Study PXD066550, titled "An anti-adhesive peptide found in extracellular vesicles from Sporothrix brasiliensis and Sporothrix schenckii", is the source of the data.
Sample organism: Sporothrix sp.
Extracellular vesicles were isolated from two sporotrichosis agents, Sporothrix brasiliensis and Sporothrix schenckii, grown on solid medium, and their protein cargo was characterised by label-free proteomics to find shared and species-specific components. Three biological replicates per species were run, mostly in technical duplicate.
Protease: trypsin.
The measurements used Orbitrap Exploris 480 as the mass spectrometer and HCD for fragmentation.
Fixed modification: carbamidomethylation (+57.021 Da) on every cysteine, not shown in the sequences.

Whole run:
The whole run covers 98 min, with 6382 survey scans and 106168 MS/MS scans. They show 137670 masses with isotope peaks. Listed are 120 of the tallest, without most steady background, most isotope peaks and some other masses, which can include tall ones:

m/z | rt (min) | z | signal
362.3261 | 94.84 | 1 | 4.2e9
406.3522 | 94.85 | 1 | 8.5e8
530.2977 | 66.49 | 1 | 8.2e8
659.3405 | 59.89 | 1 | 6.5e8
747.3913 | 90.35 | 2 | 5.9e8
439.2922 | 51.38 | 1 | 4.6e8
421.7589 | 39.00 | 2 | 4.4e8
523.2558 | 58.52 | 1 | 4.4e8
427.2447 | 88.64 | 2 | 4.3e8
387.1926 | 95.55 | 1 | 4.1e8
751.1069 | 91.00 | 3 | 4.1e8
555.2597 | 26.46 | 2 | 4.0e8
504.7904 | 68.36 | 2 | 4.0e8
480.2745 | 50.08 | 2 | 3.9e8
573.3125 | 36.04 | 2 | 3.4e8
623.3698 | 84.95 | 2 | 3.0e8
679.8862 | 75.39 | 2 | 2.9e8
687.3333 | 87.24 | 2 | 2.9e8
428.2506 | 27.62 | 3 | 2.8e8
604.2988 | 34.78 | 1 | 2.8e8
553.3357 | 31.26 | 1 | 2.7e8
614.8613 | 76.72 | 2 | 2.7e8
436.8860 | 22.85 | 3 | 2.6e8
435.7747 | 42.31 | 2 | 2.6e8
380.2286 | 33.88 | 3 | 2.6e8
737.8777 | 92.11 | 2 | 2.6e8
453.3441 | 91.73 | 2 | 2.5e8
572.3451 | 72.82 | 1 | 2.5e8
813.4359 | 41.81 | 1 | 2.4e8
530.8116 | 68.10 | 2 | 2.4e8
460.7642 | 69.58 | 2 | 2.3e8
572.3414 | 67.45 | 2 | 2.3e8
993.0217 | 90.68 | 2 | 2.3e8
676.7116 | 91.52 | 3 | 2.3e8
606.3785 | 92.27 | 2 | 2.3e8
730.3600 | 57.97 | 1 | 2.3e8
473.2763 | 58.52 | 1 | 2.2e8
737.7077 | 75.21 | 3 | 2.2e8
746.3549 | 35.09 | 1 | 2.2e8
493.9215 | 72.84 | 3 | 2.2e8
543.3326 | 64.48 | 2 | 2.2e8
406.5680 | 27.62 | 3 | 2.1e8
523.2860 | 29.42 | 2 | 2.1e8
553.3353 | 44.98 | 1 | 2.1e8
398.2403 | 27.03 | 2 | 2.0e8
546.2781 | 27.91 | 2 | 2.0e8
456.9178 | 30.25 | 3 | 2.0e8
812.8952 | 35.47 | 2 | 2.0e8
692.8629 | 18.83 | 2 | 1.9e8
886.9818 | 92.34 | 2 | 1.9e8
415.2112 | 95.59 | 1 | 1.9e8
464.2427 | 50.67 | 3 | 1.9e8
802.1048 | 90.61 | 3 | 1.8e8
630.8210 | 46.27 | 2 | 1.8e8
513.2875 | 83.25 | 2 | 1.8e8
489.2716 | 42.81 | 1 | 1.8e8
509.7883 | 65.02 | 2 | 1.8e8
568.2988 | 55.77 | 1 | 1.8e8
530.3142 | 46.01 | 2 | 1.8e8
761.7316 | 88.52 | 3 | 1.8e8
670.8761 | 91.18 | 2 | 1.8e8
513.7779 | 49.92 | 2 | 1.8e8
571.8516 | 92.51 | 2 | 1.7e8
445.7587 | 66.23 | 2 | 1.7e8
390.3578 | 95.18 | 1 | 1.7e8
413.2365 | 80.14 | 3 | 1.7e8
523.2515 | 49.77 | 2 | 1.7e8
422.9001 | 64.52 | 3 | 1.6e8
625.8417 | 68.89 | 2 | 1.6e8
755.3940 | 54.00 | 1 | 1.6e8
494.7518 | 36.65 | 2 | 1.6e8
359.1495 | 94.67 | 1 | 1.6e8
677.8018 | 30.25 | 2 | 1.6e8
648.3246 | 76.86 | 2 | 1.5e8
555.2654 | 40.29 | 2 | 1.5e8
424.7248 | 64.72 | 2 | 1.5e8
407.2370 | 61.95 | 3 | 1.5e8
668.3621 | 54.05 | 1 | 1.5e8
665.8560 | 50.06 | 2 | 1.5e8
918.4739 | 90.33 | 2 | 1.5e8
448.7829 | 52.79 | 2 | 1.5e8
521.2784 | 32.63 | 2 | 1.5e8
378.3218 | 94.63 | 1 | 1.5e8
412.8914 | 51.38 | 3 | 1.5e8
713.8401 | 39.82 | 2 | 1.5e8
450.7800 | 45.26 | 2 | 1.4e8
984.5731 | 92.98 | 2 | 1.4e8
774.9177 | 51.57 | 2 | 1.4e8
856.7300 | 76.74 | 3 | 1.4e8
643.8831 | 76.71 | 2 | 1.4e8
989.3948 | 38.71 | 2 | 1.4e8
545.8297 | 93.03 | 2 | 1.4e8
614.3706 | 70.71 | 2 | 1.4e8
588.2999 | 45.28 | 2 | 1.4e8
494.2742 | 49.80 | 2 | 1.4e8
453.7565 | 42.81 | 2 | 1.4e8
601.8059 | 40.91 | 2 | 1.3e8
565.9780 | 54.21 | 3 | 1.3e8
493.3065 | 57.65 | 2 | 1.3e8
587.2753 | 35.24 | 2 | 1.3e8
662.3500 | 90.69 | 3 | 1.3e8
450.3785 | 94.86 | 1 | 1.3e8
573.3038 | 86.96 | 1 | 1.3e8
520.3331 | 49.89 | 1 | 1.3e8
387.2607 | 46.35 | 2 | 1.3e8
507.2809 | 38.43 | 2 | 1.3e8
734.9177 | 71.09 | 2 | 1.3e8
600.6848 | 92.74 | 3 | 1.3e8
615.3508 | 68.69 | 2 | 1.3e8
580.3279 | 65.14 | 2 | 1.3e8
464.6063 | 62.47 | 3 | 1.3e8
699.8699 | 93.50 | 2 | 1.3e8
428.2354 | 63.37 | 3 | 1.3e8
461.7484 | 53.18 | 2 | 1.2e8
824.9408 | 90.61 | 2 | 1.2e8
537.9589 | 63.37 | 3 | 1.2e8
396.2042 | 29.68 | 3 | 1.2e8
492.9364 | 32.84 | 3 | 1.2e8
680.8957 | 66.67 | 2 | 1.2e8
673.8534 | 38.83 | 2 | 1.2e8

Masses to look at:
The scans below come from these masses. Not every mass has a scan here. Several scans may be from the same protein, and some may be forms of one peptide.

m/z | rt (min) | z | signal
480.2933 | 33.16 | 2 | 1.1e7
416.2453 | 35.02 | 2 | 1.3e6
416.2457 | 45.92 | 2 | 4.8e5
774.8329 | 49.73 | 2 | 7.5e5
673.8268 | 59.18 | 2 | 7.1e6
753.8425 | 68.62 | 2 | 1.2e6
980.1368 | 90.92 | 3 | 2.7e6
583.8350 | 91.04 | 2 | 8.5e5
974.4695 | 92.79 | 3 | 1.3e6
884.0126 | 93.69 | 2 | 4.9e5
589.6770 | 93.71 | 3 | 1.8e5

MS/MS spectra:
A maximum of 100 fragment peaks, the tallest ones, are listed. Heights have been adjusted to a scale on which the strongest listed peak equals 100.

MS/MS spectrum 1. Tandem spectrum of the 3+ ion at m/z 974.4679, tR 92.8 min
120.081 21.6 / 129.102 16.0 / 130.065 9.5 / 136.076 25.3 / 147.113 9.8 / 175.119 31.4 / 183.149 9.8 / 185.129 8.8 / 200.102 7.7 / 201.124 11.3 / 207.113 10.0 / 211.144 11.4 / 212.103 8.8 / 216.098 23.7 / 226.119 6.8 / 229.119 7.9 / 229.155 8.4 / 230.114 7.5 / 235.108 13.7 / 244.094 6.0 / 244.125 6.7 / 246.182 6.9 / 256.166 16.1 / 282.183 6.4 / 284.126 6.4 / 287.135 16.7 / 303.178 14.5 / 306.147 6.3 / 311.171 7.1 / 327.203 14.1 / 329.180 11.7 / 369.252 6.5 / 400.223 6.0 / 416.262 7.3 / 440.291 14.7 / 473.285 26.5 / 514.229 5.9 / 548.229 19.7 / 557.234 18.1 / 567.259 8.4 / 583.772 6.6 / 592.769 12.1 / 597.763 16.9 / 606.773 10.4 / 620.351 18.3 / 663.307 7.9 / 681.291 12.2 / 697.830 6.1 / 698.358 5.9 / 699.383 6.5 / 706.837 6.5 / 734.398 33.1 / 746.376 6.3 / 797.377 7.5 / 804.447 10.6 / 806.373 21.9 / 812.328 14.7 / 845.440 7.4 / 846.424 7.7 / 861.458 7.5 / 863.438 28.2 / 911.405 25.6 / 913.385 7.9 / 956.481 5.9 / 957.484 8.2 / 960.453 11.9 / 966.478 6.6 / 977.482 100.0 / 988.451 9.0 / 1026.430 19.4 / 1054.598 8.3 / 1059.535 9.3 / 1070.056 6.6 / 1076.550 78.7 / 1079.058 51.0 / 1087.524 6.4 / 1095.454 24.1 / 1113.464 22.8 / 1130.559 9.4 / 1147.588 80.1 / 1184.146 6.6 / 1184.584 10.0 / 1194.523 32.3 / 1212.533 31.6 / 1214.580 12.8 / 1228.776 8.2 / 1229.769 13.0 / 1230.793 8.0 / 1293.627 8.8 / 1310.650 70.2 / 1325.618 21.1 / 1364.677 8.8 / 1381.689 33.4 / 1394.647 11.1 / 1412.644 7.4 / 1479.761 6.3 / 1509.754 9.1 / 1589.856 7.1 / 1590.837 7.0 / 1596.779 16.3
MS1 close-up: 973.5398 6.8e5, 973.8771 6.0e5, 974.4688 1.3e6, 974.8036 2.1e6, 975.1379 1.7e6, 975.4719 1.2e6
Labelled peaks:
- y1, 175.119
- y2, 303.178
- y3, 416.262
- y4, 473.285
- y5, 620.351
- y6, 734.398
- y7, 863.438
- y8, 977.482
- y9, 1076.550
- y10, 1147.588
- y11, 1310.650
- y12, 1381.689
- y13, 1509.754
- y14, 1596.779
- b2, 229.119
- b6, 681.291
- b8, 911.405
- b9, 1026.430
- b10, 1113.464
- b10 2+, 557.234
- b11, 1212.533
- b11 2+, 606.773
- b12, 1325.618
- b12 2+, 663.307
- b13, 1412.644
- b15 2+, 806.373
- y8-NH3, 960.453
- y10-NH3, 1130.559
- y11-NH3, 1293.627
- y13-H2O 2+, 746.376
- b10-H2O, 1095.454
- b10-H2O 2+, 548.229
- b11-H2O, 1194.523
- b11-H2O 2+, 597.763
- b13-H2O, 1394.647
- b15-H2O 2+, 797.377
- a2, 201.124
- internal-QA, 200.102
- internal-AY-CO, 207.113
- internal-SQ, 216.098
- internal-AY, 235.108
- internal-NE, 244.094
- internal-SQA, 287.135
- internal-AYA, 306.147
- internal-LSQ-H2O, 311.171
- internal-LSQ, 329.180
- imm(F), 120.081
- imm(Y), 136.076
Leading candidate: IDNSHNMVDSVLSQAYAVNENFGLQR (near certain, 99%)

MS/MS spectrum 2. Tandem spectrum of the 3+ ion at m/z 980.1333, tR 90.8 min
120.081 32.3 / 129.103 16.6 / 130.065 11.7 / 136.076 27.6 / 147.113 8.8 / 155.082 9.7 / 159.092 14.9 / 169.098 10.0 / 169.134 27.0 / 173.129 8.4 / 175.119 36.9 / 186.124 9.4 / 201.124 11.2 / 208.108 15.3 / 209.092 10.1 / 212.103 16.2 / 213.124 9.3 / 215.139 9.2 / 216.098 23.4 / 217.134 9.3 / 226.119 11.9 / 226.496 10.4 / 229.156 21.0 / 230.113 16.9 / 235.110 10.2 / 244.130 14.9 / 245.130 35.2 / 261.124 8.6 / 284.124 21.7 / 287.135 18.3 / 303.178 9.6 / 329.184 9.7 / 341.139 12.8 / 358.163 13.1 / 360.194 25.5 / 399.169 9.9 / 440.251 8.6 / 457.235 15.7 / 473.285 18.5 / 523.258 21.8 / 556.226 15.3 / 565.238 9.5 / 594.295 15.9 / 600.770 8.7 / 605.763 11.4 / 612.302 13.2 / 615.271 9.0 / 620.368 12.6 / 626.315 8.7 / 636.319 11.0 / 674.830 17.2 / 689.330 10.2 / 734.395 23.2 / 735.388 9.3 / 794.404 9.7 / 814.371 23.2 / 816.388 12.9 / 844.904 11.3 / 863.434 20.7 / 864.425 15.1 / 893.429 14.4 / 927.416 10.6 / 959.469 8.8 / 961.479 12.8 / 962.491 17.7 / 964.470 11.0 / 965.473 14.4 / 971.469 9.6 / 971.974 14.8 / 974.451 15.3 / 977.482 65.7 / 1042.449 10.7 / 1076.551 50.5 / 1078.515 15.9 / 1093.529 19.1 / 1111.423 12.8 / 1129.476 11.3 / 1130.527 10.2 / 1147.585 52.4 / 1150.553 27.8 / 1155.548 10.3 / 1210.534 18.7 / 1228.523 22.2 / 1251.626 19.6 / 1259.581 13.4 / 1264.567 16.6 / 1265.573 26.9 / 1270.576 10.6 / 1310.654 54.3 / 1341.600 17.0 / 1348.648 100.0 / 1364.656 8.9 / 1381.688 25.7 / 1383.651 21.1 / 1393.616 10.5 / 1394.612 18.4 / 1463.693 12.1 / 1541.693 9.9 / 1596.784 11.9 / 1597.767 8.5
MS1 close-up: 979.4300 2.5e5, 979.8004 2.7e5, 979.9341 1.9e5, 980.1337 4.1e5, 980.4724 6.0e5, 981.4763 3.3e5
Labelled peaks:
- y1, 175.119
- y2, 303.178
- y4, 473.285
- y6, 734.395
- y7, 863.434
- y8, 977.482
- y9, 1076.551
- y10, 1147.585
- y11, 1310.654
- y12, 1381.688
- y14, 1596.784
- b8, 927.416
- b10, 1129.476
- b10 2+, 565.238
- b11, 1228.523
- b12, 1341.600
- b15 2+, 814.371
- y8-H2O, 959.469
- y12-NH3, 1364.656
- b10-H2O 2+, 556.226
- b11-H2O, 1210.534
- b11-H2O 2+, 605.763
- a2, 201.124
- internal-SQA, 287.135
- internal-LSQ, 329.184
- imm(F), 120.081
- imm(Y), 136.076
Leading candidate: IDNSHNM(+15.99)VDSVLSQAYAVNENFGLQR with an M+1 precursor (near certain, 99%)

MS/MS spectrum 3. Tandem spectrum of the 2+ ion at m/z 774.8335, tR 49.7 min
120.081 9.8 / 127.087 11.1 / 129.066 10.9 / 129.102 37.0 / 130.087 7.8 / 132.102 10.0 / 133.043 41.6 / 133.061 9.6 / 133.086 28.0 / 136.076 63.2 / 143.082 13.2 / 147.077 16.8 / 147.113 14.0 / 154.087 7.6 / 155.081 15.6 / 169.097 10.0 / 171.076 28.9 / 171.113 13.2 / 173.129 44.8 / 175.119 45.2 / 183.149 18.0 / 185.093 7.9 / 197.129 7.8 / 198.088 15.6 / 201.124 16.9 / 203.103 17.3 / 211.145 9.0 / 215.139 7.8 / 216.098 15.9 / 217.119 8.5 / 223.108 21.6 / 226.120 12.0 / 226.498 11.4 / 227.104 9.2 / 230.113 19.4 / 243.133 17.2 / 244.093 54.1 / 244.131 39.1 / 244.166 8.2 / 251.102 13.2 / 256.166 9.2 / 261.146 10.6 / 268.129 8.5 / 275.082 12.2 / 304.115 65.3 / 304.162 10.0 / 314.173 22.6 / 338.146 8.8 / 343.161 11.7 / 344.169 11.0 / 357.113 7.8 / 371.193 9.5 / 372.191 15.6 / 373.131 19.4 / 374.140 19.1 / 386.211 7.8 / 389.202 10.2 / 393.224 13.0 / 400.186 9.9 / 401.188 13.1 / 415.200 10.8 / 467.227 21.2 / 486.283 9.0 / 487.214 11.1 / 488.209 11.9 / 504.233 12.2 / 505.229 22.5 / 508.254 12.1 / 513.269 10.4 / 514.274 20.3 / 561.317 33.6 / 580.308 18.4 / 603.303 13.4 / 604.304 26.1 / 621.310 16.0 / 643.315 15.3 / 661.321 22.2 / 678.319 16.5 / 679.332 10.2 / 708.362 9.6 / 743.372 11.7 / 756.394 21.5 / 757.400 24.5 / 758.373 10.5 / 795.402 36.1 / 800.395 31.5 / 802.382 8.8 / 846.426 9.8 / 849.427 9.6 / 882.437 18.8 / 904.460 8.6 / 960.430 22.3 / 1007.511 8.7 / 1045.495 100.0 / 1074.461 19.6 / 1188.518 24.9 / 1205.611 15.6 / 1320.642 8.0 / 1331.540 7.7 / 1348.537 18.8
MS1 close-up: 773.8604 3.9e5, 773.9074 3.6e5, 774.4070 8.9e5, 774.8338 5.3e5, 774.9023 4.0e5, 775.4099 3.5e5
Labelled peaks:
- y1, 175.119
- y2, 304.162
- y3, 467.227
- y4, 580.308
- y5, 743.372
- y6, 800.395
- y7, 960.430
- y8, 1074.461
- y9, 1188.518
- y10, 1348.537
- b2, 201.124
- y10-NH3, 1331.540
- a2, 173.129
- imm(C(cam)), 133.043
- imm(Y), 136.076
Leading candidate: SLCNNCGYLYER (near certain, 99%)

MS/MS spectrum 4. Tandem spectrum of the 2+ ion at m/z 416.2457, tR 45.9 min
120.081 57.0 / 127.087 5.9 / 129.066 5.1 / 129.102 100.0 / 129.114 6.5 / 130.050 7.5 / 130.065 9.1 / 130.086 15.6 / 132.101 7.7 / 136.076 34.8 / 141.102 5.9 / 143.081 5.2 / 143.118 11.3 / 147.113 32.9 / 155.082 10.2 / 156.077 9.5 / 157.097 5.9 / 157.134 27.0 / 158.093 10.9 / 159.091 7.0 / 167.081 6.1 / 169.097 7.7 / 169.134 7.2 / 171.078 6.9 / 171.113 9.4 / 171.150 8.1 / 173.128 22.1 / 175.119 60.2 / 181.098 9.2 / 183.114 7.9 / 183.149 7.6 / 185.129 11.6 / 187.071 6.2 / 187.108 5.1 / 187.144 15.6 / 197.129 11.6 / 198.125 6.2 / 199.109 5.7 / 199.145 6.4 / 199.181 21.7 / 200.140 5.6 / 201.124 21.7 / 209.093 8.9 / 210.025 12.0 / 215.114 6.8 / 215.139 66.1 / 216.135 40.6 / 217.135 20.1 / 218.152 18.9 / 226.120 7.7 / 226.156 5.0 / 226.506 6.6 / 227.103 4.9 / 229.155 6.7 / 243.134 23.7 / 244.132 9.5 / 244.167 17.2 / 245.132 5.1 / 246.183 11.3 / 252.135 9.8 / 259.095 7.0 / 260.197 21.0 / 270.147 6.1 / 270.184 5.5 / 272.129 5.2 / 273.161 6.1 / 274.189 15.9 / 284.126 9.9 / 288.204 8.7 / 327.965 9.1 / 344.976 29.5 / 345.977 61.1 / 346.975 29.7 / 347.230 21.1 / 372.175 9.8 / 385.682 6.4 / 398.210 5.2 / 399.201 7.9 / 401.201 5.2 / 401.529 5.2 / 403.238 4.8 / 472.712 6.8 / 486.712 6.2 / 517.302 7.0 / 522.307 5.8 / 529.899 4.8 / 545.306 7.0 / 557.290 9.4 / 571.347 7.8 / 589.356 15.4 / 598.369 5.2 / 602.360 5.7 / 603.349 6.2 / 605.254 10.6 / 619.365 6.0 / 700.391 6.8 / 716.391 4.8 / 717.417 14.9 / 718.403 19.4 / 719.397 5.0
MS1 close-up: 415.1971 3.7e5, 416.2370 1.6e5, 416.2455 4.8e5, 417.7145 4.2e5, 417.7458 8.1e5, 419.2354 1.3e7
Labelled peaks:
- y1, 147.113
- y3, 347.230
- y5, 589.356
- y6, 718.403
- b2, 243.134
- b3, 372.175
- y1-H2O, 129.102
- y1-NH3, 130.086
- y2-H2O, 216.135
- y5-H2O, 571.347
- y6-H2O, 700.391
- a2, 215.139
Leading candidate: LEEILSK (very likely, 90%)

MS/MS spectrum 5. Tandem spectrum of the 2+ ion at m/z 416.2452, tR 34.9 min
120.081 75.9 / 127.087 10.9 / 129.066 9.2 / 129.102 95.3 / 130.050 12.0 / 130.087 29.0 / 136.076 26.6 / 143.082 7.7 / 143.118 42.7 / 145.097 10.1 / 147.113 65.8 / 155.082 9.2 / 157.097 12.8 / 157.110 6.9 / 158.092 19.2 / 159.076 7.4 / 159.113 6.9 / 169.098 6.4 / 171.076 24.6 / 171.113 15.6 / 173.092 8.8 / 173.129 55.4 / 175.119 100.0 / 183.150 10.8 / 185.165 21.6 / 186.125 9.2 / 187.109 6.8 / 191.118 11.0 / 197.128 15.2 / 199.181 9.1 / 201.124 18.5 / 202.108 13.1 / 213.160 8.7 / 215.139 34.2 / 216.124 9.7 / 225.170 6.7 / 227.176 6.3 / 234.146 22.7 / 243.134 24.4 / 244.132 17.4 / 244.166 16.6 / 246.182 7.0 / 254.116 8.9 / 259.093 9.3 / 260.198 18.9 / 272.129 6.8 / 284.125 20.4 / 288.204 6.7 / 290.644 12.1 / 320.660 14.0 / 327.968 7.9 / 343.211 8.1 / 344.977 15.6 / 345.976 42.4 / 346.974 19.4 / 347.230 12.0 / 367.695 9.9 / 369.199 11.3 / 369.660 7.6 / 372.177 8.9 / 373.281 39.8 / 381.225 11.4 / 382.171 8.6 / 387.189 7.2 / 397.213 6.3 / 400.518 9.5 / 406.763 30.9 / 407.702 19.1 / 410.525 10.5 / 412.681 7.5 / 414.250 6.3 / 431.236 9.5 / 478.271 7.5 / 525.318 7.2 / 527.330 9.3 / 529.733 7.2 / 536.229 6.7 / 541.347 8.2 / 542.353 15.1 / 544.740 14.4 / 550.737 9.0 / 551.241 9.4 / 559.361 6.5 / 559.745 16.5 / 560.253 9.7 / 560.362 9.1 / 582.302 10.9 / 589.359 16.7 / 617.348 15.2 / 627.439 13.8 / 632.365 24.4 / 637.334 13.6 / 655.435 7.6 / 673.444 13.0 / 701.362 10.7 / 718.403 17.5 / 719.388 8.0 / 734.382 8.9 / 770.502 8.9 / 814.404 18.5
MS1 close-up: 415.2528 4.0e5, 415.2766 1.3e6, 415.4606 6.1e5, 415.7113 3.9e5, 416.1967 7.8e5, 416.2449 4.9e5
The same precursor as scan 4, but 11 min earlier. The peaks in common include that scan's b2, b3, y1, y3, y5 and y6.
Labelled peaks:
- y1, 147.113
- y2, 234.146
- y3, 347.230
- y5, 589.359
- y6, 718.403
- b2, 243.134
- b3, 372.177
- y1-H2O, 129.102
- y1-NH3, 130.087
- a2, 215.139
Leading candidate: LEEILSK (very likely, 90%)

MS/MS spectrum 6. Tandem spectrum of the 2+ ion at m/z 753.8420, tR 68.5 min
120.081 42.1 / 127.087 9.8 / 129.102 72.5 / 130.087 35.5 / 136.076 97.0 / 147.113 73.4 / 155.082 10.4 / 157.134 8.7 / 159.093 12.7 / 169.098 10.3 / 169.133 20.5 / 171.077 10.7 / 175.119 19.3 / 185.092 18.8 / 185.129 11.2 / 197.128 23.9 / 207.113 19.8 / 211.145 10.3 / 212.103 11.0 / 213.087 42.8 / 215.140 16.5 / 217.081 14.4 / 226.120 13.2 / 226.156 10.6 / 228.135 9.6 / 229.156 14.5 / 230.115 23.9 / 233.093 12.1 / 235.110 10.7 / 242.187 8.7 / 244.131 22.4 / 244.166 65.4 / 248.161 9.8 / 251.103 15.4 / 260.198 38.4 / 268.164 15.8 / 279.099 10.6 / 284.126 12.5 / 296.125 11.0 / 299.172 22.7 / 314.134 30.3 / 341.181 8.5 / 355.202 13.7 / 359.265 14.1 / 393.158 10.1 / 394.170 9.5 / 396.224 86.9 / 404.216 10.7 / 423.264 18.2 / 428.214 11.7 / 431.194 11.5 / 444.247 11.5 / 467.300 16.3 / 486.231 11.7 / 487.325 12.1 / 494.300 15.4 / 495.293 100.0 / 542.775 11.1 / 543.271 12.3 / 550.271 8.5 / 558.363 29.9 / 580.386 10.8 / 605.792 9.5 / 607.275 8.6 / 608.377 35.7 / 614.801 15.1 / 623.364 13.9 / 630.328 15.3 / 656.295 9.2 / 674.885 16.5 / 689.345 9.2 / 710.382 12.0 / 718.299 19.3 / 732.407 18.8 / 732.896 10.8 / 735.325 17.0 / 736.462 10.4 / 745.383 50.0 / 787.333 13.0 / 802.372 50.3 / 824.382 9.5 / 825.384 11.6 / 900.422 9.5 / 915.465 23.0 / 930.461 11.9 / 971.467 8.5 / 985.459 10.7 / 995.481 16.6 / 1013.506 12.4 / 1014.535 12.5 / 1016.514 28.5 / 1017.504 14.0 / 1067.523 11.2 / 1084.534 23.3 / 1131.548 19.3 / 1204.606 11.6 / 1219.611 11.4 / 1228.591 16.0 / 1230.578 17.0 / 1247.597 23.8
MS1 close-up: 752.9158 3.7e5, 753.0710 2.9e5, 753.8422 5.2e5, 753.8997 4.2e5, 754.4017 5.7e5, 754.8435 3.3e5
Labelled peaks:
- y1, 147.113
- y2, 244.166
- y5, 630.328
- y7, 802.372
- y8, 915.465
- y9, 1016.514
- y10, 1131.548
- y11, 1228.591
- y11 2+, 614.801
- b2, 279.099
- y1-H2O, 129.102
- y1-NH3, 130.087
- y2-H2O, 226.156
- y3-H2O, 355.202
- y11-H2O 2+, 605.792
- a2, 251.103
- internal-PDT-H2O, 296.125
- internal-PDT, 314.134
- imm(Y), 136.076
- imm(W), 159.093
Leading candidate: YDPDTLGDAWEPK (near certain, 99%)

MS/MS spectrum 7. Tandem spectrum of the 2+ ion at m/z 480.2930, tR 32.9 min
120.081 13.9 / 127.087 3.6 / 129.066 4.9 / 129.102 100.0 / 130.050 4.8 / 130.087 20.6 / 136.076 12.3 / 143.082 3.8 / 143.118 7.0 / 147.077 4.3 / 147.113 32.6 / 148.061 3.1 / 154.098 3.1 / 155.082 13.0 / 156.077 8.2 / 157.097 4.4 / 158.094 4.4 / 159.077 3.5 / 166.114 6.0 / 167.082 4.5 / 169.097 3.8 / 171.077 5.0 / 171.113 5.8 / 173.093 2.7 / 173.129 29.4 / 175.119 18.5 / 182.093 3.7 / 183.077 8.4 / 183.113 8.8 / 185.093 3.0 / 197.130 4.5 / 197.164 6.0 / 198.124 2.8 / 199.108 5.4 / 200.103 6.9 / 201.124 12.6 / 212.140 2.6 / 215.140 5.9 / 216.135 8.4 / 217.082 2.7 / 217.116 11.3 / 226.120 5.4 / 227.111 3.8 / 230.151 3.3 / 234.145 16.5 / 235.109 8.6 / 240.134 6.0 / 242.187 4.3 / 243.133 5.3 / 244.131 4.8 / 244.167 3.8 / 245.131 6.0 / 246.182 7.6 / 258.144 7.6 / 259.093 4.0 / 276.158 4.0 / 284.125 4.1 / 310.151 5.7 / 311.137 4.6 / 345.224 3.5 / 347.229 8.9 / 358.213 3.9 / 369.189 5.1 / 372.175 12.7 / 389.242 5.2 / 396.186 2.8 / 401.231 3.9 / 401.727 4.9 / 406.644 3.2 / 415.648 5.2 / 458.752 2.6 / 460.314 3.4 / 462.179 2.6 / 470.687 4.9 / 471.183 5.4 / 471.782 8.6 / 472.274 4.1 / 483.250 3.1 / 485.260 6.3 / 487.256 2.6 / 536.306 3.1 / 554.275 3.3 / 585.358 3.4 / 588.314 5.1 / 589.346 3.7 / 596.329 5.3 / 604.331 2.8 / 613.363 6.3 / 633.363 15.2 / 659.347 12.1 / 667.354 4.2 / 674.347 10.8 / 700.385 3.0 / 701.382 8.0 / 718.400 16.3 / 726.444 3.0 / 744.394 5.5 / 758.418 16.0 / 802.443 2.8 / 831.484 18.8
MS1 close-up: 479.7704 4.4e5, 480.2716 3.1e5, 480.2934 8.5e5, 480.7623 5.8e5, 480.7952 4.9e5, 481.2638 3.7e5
Relative to scan 4, this peptide measures about 128.09 Da heavier. The peaks in common include that scan's y1, y3 and y6.
Labelled peaks:
- y1, 147.113
- y2, 234.145
- y3, 347.229
- y4, 460.314
- y6, 718.400
- y7, 831.484
- b2, 242.187
- b6, 726.444
- y1-H2O, 129.102
- y1-NH3, 130.087
- y2-H2O, 216.135
- y2-NH3, 217.116
- y6-H2O, 700.385
- b4-NH3, 483.250
- b5-NH3, 596.329
- precursor-NH3 2+, 471.782
- internal-LEE, 372.175
- internal-LEEI, 485.260
Leading candidate: KLEEILSK (near certain, 99%)

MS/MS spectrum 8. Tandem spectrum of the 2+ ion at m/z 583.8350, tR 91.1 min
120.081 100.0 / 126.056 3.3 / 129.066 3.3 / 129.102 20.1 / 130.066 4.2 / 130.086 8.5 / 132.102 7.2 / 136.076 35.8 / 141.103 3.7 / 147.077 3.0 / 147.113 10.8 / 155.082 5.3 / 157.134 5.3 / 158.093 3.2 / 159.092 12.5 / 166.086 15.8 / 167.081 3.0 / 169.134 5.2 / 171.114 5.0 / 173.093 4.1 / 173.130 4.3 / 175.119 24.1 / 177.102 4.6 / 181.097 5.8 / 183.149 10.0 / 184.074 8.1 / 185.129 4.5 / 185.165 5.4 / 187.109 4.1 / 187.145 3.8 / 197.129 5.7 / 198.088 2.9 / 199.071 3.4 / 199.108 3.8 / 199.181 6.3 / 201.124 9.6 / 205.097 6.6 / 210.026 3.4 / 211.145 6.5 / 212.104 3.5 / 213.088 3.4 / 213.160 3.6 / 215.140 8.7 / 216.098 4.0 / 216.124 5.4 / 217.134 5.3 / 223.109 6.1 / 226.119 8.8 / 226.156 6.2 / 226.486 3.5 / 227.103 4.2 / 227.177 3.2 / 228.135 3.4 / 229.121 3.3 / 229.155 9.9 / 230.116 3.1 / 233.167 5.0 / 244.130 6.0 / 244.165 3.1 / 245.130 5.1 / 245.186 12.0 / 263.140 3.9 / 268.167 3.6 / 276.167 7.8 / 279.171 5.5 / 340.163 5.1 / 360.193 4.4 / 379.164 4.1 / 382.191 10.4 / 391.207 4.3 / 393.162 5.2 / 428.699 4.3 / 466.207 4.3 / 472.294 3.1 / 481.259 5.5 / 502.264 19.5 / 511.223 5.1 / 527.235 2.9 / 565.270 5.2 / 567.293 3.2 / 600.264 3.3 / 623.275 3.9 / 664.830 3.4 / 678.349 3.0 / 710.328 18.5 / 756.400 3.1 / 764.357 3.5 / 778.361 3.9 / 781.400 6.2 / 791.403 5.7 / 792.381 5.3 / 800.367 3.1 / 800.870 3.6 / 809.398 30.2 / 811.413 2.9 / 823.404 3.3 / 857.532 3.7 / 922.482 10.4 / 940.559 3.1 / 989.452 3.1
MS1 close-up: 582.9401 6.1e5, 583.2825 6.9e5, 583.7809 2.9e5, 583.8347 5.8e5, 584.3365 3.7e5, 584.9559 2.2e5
Labelled peaks:
- y1, 132.102
- y2, 245.186
- b2, 245.130
- b3, 382.191
- b4, 481.259
- b6, 710.328
- b7, 809.398
- b8, 922.482
- y2-H2O, 227.177
- a2, 217.134
- a7, 781.400
Leading candidate: MLHVNDVILL (near certain, 99%)

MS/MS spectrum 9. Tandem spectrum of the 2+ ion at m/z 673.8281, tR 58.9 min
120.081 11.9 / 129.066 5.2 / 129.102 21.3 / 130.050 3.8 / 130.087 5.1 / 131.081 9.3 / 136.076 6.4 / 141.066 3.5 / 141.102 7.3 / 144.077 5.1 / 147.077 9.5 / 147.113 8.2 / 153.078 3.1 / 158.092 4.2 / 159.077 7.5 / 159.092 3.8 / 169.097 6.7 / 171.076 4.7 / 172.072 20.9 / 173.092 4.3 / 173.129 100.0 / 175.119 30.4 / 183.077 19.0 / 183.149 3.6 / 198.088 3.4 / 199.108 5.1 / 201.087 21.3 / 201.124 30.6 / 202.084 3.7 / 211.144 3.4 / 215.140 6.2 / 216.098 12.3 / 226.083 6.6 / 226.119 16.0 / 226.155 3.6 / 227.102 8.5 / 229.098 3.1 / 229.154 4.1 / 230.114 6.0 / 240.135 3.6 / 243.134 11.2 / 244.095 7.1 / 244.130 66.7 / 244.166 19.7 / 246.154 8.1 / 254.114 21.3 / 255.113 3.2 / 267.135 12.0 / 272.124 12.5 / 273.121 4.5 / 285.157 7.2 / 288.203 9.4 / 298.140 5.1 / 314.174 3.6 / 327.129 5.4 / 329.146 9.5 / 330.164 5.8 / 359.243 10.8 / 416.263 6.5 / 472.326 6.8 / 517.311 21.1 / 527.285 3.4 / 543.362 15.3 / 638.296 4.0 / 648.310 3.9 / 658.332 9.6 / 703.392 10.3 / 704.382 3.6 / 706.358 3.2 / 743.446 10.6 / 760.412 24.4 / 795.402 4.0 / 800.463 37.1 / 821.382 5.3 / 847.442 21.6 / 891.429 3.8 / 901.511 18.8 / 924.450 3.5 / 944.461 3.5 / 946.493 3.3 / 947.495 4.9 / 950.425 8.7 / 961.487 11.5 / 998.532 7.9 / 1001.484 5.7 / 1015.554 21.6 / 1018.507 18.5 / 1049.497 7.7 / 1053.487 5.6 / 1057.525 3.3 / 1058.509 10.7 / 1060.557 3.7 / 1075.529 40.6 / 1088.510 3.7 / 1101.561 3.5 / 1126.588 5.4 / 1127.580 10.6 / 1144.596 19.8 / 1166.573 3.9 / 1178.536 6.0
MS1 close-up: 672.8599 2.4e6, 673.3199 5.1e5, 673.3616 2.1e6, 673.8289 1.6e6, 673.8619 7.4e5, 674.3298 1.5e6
Labelled peaks:
- y1, 175.119
- y2, 288.203
- y3, 416.263
- y4, 517.311
- y5, 703.392
- y6, 760.412
- y7, 847.442
- y8, 961.487
- y9, 1018.507
- y10, 1075.529
- b2, 201.087
- b3, 272.124
- b4, 329.146
- y1-NH3, 158.092
- y8-NH3, 944.461
- y9-NH3, 1001.484
- y10-H2O, 1057.525
- y10-NH3, 1058.509
- b2-H2O, 183.077
- b3-H2O, 254.114
- a2, 173.092
- a3, 244.130
- internal-SAG-H2O, 198.088
- internal-SAG, 216.098
- internal-SAGG, 273.121
- imm(W), 159.092
Leading candidate: (+42.01)-ASAGGNSGWTQLR (near certain, 99%)

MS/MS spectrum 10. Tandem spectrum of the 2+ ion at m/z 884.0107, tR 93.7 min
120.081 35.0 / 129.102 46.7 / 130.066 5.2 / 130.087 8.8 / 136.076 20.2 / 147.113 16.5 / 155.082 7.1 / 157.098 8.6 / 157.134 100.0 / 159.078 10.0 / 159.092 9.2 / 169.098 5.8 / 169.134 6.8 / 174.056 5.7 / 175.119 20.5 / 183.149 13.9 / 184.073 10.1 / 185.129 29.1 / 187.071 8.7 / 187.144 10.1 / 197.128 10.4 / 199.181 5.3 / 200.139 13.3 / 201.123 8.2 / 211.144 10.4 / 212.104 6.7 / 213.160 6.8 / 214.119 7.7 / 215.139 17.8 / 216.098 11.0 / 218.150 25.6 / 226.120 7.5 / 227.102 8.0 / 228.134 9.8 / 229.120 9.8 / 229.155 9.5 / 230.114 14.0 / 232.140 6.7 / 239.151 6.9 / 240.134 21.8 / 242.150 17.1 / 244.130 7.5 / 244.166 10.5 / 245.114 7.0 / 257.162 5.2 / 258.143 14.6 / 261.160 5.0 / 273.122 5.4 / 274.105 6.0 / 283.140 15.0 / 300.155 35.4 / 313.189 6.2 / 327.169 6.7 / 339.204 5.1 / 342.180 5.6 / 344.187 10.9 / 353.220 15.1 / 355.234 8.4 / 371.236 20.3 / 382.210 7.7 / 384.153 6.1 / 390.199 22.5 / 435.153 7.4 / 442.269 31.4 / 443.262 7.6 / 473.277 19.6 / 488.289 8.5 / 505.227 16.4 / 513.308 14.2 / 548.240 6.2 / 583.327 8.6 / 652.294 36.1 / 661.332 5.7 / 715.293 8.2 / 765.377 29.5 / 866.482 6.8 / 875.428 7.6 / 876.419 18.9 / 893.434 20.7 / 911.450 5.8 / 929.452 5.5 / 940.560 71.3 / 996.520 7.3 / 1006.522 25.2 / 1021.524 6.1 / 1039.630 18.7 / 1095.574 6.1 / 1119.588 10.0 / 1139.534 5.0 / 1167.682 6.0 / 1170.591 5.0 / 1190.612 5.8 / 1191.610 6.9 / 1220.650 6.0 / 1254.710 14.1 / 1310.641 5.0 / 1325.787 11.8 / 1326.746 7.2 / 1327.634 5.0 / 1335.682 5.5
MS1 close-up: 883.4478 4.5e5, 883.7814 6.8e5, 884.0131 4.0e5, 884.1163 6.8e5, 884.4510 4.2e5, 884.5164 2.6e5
Labelled peaks:
- y1, 175.119
- y2, 232.140
- y9, 940.560
- y10, 1039.630
- y11, 1167.682
- y12, 1254.710
- b1, 157.098
- b2, 258.143
- b3, 371.236
- b4, 442.269
- b5, 513.308
- b2-H2O, 240.134
- b3-H2O, 353.220
- a1, 129.102
- internal-AAS-H2O, 212.104
- internal-AAS, 230.114
- internal-QVPG, 382.210
Leading candidate: (+43.01)-ITLAASQVPGINTLIGR (very likely, 90%)

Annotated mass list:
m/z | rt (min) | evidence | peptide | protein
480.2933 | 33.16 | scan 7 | KLEEILSK | GOS1
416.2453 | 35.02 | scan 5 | LEEILSK | GOS1
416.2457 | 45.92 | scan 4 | LEEILSK | GOS1
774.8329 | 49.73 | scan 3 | SLCNNCGYLYER | SFH1
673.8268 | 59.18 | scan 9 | (+42.01)-ASAGGNSGWTQLR | GOS1
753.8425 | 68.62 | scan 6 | YDPDTLGDAWEPK | SFH1
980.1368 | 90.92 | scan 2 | IDNSHNM(+15.99)VDSVLSQAYAVNENFGLQR with an M+1 precursor | GOS1
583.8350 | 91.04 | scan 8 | MLHVNDVILL | SFH1
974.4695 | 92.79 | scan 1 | IDNSHNMVDSVLSQAYAVNENFGLQR | GOS1
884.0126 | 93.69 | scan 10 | (+43.01)-ITLAASQVPGINTLIGR | GOS1
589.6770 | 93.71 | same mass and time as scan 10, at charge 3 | (+43.01)-ITLAASQVPGINTLIGR | GOS1

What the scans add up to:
- Scans 1, 2, 4, 5, 7, 9 and 10: 5 peptides of Golgi SNAP receptor complex member 1 (GOS1, A0ABP0BJH9, Sporothrix eucalyptigena). These scans cover residues 2-14, 54-61, 154-179 and 189-205 of its 232 residues.
- Scans 3, 6 and 8: 3 peptides of Chromatin structure remodeling complex protein sfh1 (SFH1, A0ABP0CHG5, Sporothrix eucalyptigena). These scans cover residues 426-438, 572-583 and 593-602 of its 602 residues.